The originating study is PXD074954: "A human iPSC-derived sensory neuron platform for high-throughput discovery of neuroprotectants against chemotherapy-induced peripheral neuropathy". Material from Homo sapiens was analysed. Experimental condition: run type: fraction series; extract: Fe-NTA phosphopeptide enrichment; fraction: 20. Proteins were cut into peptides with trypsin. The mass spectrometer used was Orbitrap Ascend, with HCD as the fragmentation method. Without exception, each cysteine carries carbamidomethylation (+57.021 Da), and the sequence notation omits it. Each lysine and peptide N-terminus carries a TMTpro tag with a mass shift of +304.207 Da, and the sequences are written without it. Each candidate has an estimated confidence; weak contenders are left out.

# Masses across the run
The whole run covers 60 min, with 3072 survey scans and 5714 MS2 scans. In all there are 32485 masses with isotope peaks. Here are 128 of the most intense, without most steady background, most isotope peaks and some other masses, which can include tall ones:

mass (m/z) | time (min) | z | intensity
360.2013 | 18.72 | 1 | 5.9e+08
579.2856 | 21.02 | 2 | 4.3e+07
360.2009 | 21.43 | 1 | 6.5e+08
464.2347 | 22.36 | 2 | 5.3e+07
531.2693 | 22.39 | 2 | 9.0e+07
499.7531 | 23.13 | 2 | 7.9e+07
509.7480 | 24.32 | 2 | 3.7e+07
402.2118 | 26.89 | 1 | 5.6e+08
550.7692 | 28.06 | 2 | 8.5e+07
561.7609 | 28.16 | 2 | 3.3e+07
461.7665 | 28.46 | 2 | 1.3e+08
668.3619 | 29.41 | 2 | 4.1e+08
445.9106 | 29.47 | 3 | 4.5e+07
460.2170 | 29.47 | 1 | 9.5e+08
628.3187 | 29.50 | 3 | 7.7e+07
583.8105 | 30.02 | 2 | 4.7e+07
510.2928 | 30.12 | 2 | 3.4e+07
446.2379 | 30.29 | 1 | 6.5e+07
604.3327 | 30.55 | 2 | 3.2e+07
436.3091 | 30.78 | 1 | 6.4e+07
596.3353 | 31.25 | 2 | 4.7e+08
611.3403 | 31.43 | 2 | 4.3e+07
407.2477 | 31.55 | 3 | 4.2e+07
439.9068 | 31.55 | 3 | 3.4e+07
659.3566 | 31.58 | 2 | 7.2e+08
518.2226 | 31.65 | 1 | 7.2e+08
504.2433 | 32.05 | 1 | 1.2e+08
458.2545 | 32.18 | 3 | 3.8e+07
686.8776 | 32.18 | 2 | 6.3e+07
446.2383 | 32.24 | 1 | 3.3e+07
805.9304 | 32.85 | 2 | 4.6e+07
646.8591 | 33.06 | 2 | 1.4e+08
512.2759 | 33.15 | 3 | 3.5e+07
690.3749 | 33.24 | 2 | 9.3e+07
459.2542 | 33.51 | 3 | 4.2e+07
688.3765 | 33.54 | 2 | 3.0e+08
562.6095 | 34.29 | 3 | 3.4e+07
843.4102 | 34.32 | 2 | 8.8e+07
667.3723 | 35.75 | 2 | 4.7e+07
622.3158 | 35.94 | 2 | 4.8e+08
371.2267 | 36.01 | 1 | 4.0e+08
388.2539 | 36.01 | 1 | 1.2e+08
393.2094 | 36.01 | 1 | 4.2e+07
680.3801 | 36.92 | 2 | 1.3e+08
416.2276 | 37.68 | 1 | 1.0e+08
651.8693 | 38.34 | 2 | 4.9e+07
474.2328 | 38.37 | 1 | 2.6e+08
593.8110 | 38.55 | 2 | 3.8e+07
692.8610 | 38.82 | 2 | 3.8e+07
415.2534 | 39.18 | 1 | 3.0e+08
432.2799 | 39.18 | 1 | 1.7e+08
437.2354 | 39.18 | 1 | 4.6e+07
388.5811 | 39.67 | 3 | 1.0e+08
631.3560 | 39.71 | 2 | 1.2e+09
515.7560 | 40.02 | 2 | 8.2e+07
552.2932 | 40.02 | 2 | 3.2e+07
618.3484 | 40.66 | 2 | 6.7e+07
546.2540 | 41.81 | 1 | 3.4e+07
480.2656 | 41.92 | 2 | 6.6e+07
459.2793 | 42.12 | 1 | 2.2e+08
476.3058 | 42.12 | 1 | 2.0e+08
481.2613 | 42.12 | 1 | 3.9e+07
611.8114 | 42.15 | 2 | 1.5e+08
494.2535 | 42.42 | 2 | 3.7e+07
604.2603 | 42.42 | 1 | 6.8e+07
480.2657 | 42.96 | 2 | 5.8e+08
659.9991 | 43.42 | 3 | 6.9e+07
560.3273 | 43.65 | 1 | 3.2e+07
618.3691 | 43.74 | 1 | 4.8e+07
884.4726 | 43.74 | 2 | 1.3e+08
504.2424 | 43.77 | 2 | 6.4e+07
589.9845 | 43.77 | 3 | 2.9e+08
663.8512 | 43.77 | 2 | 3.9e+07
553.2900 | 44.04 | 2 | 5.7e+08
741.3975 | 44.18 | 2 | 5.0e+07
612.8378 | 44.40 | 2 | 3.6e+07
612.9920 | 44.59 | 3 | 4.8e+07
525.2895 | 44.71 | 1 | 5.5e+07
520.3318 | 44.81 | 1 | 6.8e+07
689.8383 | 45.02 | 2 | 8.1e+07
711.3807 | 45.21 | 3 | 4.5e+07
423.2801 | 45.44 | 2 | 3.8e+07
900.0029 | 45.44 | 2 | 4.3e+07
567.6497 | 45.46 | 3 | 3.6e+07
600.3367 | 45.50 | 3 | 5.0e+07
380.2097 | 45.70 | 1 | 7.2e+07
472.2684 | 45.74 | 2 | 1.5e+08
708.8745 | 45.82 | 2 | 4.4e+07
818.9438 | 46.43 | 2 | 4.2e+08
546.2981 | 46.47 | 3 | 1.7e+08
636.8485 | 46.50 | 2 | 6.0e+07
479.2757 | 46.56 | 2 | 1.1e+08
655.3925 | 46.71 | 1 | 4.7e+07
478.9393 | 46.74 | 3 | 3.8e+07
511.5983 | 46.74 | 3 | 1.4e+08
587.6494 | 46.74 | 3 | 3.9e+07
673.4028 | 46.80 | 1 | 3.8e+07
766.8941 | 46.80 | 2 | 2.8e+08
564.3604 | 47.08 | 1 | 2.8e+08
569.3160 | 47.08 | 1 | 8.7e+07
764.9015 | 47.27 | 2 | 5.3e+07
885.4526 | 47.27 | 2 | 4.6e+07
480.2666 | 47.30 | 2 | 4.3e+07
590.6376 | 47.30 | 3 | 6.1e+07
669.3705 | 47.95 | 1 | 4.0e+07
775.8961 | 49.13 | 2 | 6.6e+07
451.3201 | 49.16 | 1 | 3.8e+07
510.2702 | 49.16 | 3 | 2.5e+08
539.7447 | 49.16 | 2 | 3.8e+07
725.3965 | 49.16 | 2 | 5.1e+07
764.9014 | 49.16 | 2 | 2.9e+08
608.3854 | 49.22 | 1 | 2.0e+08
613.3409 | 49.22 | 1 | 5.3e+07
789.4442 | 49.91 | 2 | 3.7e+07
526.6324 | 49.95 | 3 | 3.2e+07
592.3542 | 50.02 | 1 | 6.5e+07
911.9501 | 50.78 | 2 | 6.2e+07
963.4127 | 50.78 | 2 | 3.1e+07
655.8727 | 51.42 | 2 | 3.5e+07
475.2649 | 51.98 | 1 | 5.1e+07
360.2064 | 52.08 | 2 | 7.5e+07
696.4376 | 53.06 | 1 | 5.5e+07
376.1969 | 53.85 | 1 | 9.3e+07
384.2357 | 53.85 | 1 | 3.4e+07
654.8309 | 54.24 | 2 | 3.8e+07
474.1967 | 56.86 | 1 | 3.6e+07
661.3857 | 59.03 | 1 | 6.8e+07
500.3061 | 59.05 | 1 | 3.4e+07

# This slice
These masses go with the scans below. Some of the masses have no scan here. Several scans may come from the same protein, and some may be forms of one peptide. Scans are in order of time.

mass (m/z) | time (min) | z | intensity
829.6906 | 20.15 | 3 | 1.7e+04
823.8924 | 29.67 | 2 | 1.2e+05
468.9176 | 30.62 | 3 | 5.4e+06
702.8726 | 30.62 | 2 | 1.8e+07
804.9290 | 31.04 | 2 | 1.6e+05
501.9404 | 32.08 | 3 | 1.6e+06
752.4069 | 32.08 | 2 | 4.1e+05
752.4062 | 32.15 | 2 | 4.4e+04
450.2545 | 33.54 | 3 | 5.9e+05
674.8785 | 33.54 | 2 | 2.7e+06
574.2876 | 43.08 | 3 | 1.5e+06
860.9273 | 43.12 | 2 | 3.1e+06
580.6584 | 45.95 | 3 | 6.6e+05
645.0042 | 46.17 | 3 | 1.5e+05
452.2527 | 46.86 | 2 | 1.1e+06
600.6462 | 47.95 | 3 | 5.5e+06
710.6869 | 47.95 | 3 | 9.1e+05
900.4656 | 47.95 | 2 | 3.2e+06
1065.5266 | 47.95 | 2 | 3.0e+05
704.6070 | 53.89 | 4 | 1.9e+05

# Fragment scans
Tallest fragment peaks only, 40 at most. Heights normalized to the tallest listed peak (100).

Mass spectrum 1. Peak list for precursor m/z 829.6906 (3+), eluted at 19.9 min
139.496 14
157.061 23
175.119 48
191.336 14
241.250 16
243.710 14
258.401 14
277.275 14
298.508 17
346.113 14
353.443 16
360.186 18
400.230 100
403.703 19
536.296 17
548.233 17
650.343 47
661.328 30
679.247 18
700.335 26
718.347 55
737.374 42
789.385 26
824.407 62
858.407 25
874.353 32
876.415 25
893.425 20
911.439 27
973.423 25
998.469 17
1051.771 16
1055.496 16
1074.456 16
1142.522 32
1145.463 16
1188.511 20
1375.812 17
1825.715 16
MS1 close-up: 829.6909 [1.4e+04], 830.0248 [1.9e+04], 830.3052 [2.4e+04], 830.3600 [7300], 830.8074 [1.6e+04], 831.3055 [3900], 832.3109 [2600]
Explained peaks: y1 +R at 175.119; y4 +PGA at 400.230; y7 +SSS at 661.328; y8 +G at 718.347; y9 +A at 789.385; y10 +S at 876.415; b3 +SSG at 536.296; b4 +N at 650.343; b5 +S at 737.374; b6 +S at 824.407; b7 +S at 911.439; b8 +S at 998.469; b9 +G at 1055.496; b10 +S at 1142.522; y8-H2O at 700.335; y10-H2O at 858.407; b7-H2O at 893.425
Top candidate: SSGNSSSSGSGSGS[Phospho]TSAGSSSPGAR
P(correct): 30%
Alternatives: SSGNSSSSGSGS[Phospho]GSTSAGSSSPGAR, probability 25%; SSGNSSSSGSGSGST[Phospho]SAGSSSPGAR, probability 20%; SSGNSSSSGSGSGSTS[Phospho]AGSSSPGAR, probability 15%
Positional isomers that this scan does not fully resolve.

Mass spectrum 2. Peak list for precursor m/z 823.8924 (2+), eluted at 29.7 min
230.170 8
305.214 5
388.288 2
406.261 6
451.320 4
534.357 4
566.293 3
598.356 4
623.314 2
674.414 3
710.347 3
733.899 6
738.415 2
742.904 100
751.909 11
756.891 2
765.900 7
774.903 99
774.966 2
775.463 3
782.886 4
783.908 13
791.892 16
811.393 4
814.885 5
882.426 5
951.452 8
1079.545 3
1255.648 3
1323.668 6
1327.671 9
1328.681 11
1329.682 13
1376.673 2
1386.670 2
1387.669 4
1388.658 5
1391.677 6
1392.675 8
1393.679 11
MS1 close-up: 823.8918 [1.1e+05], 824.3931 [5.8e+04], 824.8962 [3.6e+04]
Explained peaks: y1 +K at 451.320; y2 +M[Oxidation] at 598.356; b1 +T at 406.261; b2 +C at 566.293; b3 +G at 623.314; b4 +S at 710.347; b5 +T at 811.393; b6 +A at 882.426; y2-CH4SO at 534.357; y4-H3PO4 at 738.415; b7-H3PO4 at 951.452; precursor-H3PO4(2+) at 774.903; precursor-CH4SO(2+) at 791.892; precursor-H2O(2+) at 814.885; tag ion at 305.214
Top candidate: TCGSTAS[Phospho]M[Oxidation]K
P(correct): 99%
Alternatives: nothing close

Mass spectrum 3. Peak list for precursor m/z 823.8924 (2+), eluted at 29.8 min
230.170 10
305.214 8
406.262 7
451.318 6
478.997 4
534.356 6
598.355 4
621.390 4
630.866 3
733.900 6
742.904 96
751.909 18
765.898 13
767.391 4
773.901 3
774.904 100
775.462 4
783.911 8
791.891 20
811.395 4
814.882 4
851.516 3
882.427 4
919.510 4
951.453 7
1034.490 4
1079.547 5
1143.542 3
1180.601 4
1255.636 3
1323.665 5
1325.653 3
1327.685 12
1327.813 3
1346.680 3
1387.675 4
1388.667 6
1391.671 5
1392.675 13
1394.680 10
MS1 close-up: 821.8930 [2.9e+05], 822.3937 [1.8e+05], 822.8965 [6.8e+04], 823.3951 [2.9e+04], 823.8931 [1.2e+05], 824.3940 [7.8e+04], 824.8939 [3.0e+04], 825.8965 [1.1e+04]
Same precursor as scan 2 and at about the same time. The peaks in common include that scan's b1, b5, b6, y1 and y2.
Explained peaks: y1 +K at 451.318; y2 +M[Oxidation] at 598.355; b1 +T at 406.262; b5 at 811.395; b6 +A at 882.427; y2-CH4SO at 534.356; y8-H3PO4 at 1143.542; b7-H3PO4 at 951.453; precursor-H3PO4(2+) at 774.904; precursor-CH4SO(2+) at 791.891; precursor-H2O(2+) at 814.882; tag ion at 305.214
Top candidate: TCGSTAS[Phospho]M[Oxidation]K
P(correct): 99%
Alternatives: nothing close

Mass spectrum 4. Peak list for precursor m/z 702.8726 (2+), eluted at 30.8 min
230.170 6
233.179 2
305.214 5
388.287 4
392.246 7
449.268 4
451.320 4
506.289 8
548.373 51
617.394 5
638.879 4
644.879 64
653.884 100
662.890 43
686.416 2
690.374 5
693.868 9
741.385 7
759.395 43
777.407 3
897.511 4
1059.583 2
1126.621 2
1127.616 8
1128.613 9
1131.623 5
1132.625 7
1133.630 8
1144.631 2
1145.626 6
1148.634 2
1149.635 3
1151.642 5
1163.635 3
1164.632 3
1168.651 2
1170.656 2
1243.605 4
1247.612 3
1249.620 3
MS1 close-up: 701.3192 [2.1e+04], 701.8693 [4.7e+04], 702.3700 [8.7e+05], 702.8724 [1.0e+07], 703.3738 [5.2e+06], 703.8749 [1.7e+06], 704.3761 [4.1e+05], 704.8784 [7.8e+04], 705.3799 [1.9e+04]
Explained peaks: y1 +K at 451.320; y2 +P at 548.373; b1 +S at 392.246; b2 +G at 449.268; b3 +G at 506.289; b5 +PS at 690.374; y3-H3PO4 at 617.394; b6-H3PO4 at 759.395; precursor-H3PO4(2+) at 653.884; precursor-H2O(2+) at 693.868; tag ion at 305.214
Top candidate: SGGPSS[Phospho]PK
P(correct): 99%
Alternatives: nothing close

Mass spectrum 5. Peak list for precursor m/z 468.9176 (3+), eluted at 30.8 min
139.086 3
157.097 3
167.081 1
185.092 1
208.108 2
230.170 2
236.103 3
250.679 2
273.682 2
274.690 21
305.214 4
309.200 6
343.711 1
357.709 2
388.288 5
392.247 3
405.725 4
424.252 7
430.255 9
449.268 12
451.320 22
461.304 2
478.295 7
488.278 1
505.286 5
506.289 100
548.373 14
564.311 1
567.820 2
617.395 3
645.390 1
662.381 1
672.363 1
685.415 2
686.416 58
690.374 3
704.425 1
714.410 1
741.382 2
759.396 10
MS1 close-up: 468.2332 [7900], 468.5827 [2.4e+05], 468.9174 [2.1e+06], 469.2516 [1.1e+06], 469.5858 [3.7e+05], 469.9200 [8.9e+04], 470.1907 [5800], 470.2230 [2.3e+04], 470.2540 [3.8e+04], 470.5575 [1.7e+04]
Same neutral mass as scan 4, in a different charge state and at about the same time. Recurring here: scan 4's b1, b2, b3, b5, y1 and y2.
Explained peaks: y1 +K at 451.320; y2 +P at 548.373; y2(2+) at 274.690; b1 +S at 392.247; b2 +G at 449.268; b3 +G at 506.289; b5 +PS at 690.374; y3-H3PO4 at 617.395; y3-H3PO4(2+) at 309.200; y4-H3PO4 at 704.425; b3-H2O at 488.278; b5-H2O at 672.363; b6-H3PO4 at 759.396; a3 at 478.295; a5 at 662.381; internal PS-CO at 157.097; internal PS-H2O at 167.081; internal PS at 185.092; tag ion at 305.214
Top candidate: SGGPSS[Phospho]PK
P(correct): 99%
Alternatives: nothing close

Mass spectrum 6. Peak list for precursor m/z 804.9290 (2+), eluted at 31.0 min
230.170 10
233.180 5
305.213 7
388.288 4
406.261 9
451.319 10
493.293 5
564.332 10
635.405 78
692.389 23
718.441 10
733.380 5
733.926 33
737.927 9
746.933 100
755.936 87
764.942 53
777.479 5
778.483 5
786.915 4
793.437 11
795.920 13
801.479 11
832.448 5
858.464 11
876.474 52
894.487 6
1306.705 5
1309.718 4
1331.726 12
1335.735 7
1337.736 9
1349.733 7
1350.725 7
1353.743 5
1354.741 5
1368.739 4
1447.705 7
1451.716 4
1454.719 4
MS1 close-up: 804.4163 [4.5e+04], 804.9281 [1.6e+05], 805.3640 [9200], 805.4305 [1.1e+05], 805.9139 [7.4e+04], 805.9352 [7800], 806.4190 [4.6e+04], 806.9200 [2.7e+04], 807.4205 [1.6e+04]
Explained peaks: y1 +K at 451.319; y3 +PS at 635.405; b1 +T at 406.261; b2 +S at 493.293; b3 +A at 564.332; b4 +Q at 692.389; b5 +T at 793.437; y4-H3PO4 at 718.441; b6-H3PO4 at 876.474; precursor-H3PO4(2+) at 755.936; precursor-H2O(2+) at 795.920; tag ion at 305.213
Top candidate: TSAQTT[Phospho]PSK
P(correct): 95%
Alternatives: nothing close

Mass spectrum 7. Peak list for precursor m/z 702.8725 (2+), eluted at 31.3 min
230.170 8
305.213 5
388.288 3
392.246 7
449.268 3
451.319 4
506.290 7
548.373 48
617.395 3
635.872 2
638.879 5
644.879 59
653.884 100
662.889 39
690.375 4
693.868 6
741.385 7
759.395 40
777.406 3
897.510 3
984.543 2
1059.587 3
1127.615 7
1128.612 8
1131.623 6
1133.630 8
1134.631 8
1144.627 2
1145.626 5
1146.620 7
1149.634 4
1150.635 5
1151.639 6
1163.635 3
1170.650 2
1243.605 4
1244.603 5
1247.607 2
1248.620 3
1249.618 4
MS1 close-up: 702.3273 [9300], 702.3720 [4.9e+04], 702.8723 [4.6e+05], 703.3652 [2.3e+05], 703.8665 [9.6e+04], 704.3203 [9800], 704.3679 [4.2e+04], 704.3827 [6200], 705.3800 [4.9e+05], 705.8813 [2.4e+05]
The same precursor as scan 4. The peaks in common include scan 4's b1, b2, b3, b5, y1 and y2.
Explained peaks: y1 +K at 451.319; y2 +P at 548.373; b1 +S at 392.246; b2 +G at 449.268; b3 +G at 506.290; b5 +PS at 690.375; y3-H3PO4 at 617.395; b6-H3PO4 at 759.395; precursor-H3PO4(2+) at 653.884; precursor-H2O(2+) at 693.868; tag ion at 305.213
Top candidate: SGGPSS[Phospho]PK
P(correct): 98%
Alternatives: nothing close

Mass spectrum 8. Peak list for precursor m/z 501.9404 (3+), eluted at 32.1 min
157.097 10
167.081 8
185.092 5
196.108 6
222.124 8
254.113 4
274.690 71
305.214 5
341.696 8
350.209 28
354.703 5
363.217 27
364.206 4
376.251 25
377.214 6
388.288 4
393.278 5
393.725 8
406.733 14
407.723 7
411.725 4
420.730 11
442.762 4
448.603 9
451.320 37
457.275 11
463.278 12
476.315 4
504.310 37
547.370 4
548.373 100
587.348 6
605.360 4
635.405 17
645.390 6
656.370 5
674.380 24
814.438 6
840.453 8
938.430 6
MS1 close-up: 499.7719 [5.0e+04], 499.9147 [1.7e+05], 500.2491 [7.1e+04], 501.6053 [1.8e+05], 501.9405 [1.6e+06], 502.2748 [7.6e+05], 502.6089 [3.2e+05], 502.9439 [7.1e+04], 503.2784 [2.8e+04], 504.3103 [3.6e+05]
Explained peaks: y1 +K at 451.320; y2 +P at 548.373; y2(2+) at 274.690; y3 +S at 635.405; b1 +A at 376.251; b2 +Q at 504.310; b3 +T at 605.360; b3-H2O at 587.348; b4-H3PO4 at 674.380; b6-H2O at 938.430; a2 at 476.315; internal PS-CO at 157.097; internal PS-H2O at 167.081; internal PS at 185.092; tag ion at 305.214
Top candidate: AQTS[Phospho]PSPK
P(correct): 95%
Alternatives: nothing close

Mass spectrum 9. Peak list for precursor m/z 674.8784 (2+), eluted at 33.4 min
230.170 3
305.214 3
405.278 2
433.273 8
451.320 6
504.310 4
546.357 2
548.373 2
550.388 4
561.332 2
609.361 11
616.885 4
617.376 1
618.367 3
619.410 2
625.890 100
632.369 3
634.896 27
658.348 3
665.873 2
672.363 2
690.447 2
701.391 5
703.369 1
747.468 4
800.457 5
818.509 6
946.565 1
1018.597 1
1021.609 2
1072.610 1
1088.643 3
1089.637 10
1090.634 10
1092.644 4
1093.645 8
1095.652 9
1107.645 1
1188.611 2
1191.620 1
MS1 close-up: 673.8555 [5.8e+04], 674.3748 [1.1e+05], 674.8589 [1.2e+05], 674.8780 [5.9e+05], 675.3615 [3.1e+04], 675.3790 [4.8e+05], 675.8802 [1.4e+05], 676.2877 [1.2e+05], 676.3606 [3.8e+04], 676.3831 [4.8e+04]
Explained peaks: y1 +K at 451.320; y2 +V at 550.388; b1 +Q at 433.273; b2 +A at 504.310; b3 +G at 561.332; b4 +A at 632.369; y3-H3PO4 at 619.410; y4-H3PO4 at 690.447; y5-H3PO4 at 747.468; y6-H3PO4 at 818.509; b5-H3PO4 at 701.391; b6-H3PO4 at 800.457; a1 at 405.278; precursor-H3PO4(2+) at 625.890; precursor-H2O(2+) at 665.873; tag ion at 305.214
Top candidate: QAGAS[Phospho]VK
P(correct): 99%
Alternatives: nothing close

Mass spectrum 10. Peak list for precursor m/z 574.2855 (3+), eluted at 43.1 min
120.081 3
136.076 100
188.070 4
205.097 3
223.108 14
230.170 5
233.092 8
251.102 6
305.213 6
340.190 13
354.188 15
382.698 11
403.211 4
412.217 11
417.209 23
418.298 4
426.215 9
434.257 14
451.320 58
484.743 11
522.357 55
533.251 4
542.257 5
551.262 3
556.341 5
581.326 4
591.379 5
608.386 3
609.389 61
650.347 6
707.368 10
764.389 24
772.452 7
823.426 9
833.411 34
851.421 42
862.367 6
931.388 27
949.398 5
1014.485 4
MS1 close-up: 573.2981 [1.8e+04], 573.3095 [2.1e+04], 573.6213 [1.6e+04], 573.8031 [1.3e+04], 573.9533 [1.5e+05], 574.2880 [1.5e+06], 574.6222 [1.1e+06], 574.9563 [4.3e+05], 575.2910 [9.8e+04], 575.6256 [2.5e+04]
Explained peaks: y1 +K at 451.320; y2 +A at 522.357; y3 +S at 609.389; y4 +Y at 772.452; b1 +E at 434.257; b2 +F at 581.326; b5 +S[Phospho]GG at 862.367; b6 +S at 949.398; y3-H2O at 591.379; b3-H3PO4 at 650.347; b4-H3PO4 at 707.368; b5-H3PO4 at 764.389; b6-H3PO4 at 851.421; b6-H2O at 931.388; b7-H3PO4 at 1014.485; internal SY-CO at 223.108; internal SY-H2O at 233.092; internal SY at 251.102; imm F at 120.081; imm Y at 136.076; tag ion at 305.213
Top candidate: EFS[Phospho]GGSYSAK
P(correct): 99%
Alternatives: nothing close

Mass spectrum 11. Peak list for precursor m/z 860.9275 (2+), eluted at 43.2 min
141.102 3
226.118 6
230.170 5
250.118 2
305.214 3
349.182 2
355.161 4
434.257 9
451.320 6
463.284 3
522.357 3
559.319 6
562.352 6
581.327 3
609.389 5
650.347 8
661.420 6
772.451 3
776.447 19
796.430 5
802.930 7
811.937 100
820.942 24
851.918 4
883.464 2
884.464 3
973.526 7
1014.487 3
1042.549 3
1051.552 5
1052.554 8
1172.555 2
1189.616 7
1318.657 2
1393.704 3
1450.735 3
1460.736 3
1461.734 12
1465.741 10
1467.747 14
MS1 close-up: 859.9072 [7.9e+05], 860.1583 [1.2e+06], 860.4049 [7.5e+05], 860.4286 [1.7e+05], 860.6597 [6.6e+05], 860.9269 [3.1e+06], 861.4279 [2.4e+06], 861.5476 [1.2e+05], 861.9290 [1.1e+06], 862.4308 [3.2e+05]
Same neutral mass as scan 10, in a different charge state and at about the same time. The peaks in common include that scan's b1, b2, y1, y2, y3 and y4.
Explained peaks: y1 +K at 451.320; y2 +A at 522.357; y3 +S at 609.389; y4 +Y at 772.451; y7 +GGS at 973.526; b1 +E at 434.257; b2 +F at 581.327; y8-H3PO4 at 1042.549; y9-H3PO4 at 1189.616; b3-H3PO4 at 650.347; b7-H3PO4 at 1014.487; b9-H3PO4 at 1172.555; precursor-H3PO4(2+) at 811.937; precursor-H2O(2+) at 851.918; tag ion at 305.214
Top candidate: EFS[Phospho]GGSYSAK
P(correct): 98%
Alternatives: nothing close

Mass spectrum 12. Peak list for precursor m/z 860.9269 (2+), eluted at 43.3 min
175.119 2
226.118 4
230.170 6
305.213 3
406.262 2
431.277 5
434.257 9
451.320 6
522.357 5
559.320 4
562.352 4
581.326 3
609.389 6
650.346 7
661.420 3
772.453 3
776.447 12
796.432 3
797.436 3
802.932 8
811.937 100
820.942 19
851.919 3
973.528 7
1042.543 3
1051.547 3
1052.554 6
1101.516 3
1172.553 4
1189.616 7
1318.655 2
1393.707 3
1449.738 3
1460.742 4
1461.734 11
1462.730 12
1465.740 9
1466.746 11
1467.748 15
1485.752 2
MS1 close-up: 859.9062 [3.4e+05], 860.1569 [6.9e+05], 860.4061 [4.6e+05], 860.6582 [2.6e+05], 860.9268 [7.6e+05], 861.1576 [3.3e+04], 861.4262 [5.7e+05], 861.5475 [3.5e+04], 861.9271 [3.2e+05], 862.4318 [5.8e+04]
Same precursor as scan 11 and at about the same time. Recurring here: that scan's b1, b2, y1, y2, y3, y4 and y7.
Explained peaks: y1 +K at 451.320; y2 +A at 522.357; y3 +S at 609.389; y4 +Y at 772.453; y7 +GGS at 973.528; b1 +E at 434.257; b2 +F at 581.326; y8-H3PO4 at 1042.543; y9-H3PO4 at 1189.616; b3-H3PO4 at 650.346; b8-H3PO4 at 1101.516; b9-H3PO4 at 1172.553; a1 at 406.262; precursor-H3PO4(2+) at 811.937; precursor-H2O(2+) at 851.919; tag ion at 305.213
Top candidate: EFS[Phospho]GGSYSAK
P(correct): 98%
Alternatives: nothing close

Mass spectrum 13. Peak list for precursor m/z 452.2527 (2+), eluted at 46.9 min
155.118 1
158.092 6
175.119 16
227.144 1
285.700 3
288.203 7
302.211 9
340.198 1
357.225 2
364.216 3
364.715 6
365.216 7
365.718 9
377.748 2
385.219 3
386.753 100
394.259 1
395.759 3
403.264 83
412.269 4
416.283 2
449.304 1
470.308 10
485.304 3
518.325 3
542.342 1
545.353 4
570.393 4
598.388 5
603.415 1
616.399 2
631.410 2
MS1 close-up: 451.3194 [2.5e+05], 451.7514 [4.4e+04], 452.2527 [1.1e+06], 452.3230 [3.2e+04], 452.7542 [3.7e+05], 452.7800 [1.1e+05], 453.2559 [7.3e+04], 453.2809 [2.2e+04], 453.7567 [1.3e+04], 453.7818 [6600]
Explained peaks: none
Top candidate: unknown

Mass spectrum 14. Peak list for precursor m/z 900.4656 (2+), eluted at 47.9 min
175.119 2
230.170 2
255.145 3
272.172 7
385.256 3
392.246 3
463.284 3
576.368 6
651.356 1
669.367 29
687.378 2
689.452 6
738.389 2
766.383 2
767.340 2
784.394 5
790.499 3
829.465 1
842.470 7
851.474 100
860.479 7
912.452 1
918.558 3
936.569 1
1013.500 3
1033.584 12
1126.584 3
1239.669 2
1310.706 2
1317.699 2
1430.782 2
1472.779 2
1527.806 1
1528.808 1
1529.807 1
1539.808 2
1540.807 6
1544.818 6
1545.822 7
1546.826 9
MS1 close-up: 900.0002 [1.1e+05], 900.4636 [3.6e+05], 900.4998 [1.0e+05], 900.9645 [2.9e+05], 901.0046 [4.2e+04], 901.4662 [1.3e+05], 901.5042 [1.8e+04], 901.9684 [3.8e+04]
Explained peaks: y1 +R at 175.119; y2 +P at 272.172; y3 +L at 385.256; y7 at 767.340; b1 +S at 392.246; b2 +A at 463.284; b3 +L at 576.368; b4 +L at 689.452; b5 +T at 790.499; b6 +Q at 918.558; b7 +N[Deamidated] at 1033.584; y2-NH3 at 255.145; y7-H3PO4 at 669.367; y8-H3PO4 at 784.394; y9-H3PO4 at 912.452; y10-H3PO4 at 1013.500; y11-H3PO4 at 1126.584; y12-H3PO4 at 1239.669; y13-H3PO4 at 1310.706; b11-H3PO4 at 1317.699; b12-H3PO4 at 1430.782; precursor-H3PO4(2+) at 851.474
Top candidate: SALLTQN[Deamidated]GT[Phospho]GSLPR
P(correct): 90%
Alternatives: nothing close

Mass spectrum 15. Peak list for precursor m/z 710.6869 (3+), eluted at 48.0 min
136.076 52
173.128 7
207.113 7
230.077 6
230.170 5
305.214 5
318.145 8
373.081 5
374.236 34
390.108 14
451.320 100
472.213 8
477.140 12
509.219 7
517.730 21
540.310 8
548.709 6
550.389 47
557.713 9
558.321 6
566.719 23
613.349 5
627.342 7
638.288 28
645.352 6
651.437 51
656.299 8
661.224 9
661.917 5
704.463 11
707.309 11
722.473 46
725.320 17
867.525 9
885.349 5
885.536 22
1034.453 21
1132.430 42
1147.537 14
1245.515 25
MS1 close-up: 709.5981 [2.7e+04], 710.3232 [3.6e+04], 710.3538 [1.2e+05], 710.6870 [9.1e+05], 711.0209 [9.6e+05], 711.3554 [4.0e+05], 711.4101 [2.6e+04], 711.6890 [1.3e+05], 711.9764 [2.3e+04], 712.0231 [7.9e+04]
Explained peaks: y1 +K at 451.320; y2 +V at 550.389; y3 +T at 651.437; y4 +A at 722.473; y5 +Y at 885.536; b1 +S[Phospho] at 472.213; b3 +PS at 656.299; b7 at 1132.430; b8 +L at 1245.515; y4-H2O at 704.463; y5-H2O at 867.525; b3-H3PO4 at 558.321; b3-H2O at 638.288; b4-H3PO4 at 645.352; b4-H2O at 725.320; b5-H2O at 885.349; b7-H3PO4 at 1034.453; b8-H3PO4 at 1147.537; internal ND at 230.077; internal CND at 390.108; internal SCND at 477.140; internal PSSCND at 661.224; imm Y at 136.076; tag ion at 305.214
Top candidate: S[Phospho]PSSCNDLYATVK
P(correct): 99%
Alternatives: nothing close

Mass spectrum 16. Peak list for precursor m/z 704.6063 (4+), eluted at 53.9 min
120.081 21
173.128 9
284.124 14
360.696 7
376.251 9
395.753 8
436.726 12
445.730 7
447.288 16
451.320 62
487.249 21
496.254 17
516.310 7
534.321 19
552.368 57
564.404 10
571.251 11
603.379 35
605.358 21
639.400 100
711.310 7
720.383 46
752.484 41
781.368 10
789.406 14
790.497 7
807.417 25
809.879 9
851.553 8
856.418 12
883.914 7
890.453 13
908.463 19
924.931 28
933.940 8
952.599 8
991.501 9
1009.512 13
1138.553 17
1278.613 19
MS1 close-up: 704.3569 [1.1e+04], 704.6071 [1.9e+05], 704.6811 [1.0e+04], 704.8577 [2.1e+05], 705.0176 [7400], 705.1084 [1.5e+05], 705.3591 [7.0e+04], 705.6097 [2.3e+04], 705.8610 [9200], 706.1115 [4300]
Explained peaks: y1 +K at 451.320; y2 +T at 552.368; y3 +S at 639.400; y4 +L at 752.484; y5 +V at 851.553; y6 +T at 952.599; b1 +A at 376.251; b2 +A at 447.288; b3 +S at 534.321; b4 +A at 605.358; b5 +D at 720.383; b6 +S at 807.417; b7 +T at 908.463; b8 +T at 1009.512; b9 +E at 1138.553; b3-H2O at 516.310; b6-H2O at 789.406; b7-H2O at 890.453; b8-H2O at 991.501; b11-H3PO4 at 1278.613; internal PAD at 284.124; imm F at 120.081
Top candidate: AASADSTTEGT[Phospho]PADGFTVLSTK
P(correct): 99%
Alternatives: nothing close

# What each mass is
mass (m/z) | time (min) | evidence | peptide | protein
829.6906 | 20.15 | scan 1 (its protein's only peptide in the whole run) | SSGNSSSSGSGSGS[Phospho]TSAGSSSPGAR (site uncertain) | ASPH (rests on one peptide)
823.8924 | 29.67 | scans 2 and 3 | TCGSTAS[Phospho]M[Oxidation]K | ARHGAP32
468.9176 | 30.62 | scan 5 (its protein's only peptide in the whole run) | SGGPSS[Phospho]PK | TATDN2 (rests on one peptide)
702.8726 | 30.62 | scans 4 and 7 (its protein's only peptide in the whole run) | SGGPSS[Phospho]PK | TATDN2 (rests on one peptide)
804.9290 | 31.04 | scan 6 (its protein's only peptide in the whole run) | TSAQTT[Phospho]PSK | CEP43 (rests on one peptide)
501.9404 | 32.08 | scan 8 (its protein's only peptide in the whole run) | AQTS[Phospho]PSPK | ATP5F1B (rests on one peptide)
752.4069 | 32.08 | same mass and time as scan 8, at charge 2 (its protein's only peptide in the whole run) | AQTS[Phospho]PSPK | ATP5F1B (rests on one peptide)
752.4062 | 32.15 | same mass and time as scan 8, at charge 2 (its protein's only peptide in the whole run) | AQTS[Phospho]PSPK | ATP5F1B (rests on one peptide)
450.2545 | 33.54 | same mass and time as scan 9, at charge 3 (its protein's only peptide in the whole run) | QAGAS[Phospho]VK | WASHC2A (or a close relative) (rests on one peptide)
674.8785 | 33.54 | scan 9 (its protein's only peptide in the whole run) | QAGAS[Phospho]VK | WASHC2A (or a close relative) (rests on one peptide)
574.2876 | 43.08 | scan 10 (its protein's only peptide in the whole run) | EFS[Phospho]GGSYSAK | CDC42BPA (or a close relative) (rests on one peptide)
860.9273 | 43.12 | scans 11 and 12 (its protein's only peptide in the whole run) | EFS[Phospho]GGSYSAK | CDC42BPA (or a close relative) (rests on one peptide)
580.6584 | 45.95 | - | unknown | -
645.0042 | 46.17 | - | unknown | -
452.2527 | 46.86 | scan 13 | unknown | -
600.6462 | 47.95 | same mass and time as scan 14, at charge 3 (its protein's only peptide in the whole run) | SALLTQN[Deamidated]GT[Phospho]GSLPR | PHLDB1 (rests on one peptide)
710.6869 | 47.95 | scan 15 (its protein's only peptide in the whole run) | S[Phospho]PSSCNDLYATVK | PAG1 (rests on one peptide)
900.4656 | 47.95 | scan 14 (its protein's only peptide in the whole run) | SALLTQN[Deamidated]GT[Phospho]GSLPR | PHLDB1 (rests on one peptide)
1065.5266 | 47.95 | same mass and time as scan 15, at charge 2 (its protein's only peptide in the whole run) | S[Phospho]PSSCNDLYATVK | PAG1 (rests on one peptide)
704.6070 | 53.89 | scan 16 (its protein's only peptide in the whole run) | AASADSTTEGT[Phospho]PADGFTVLSTK | MACROH2A1 (rests on one peptide)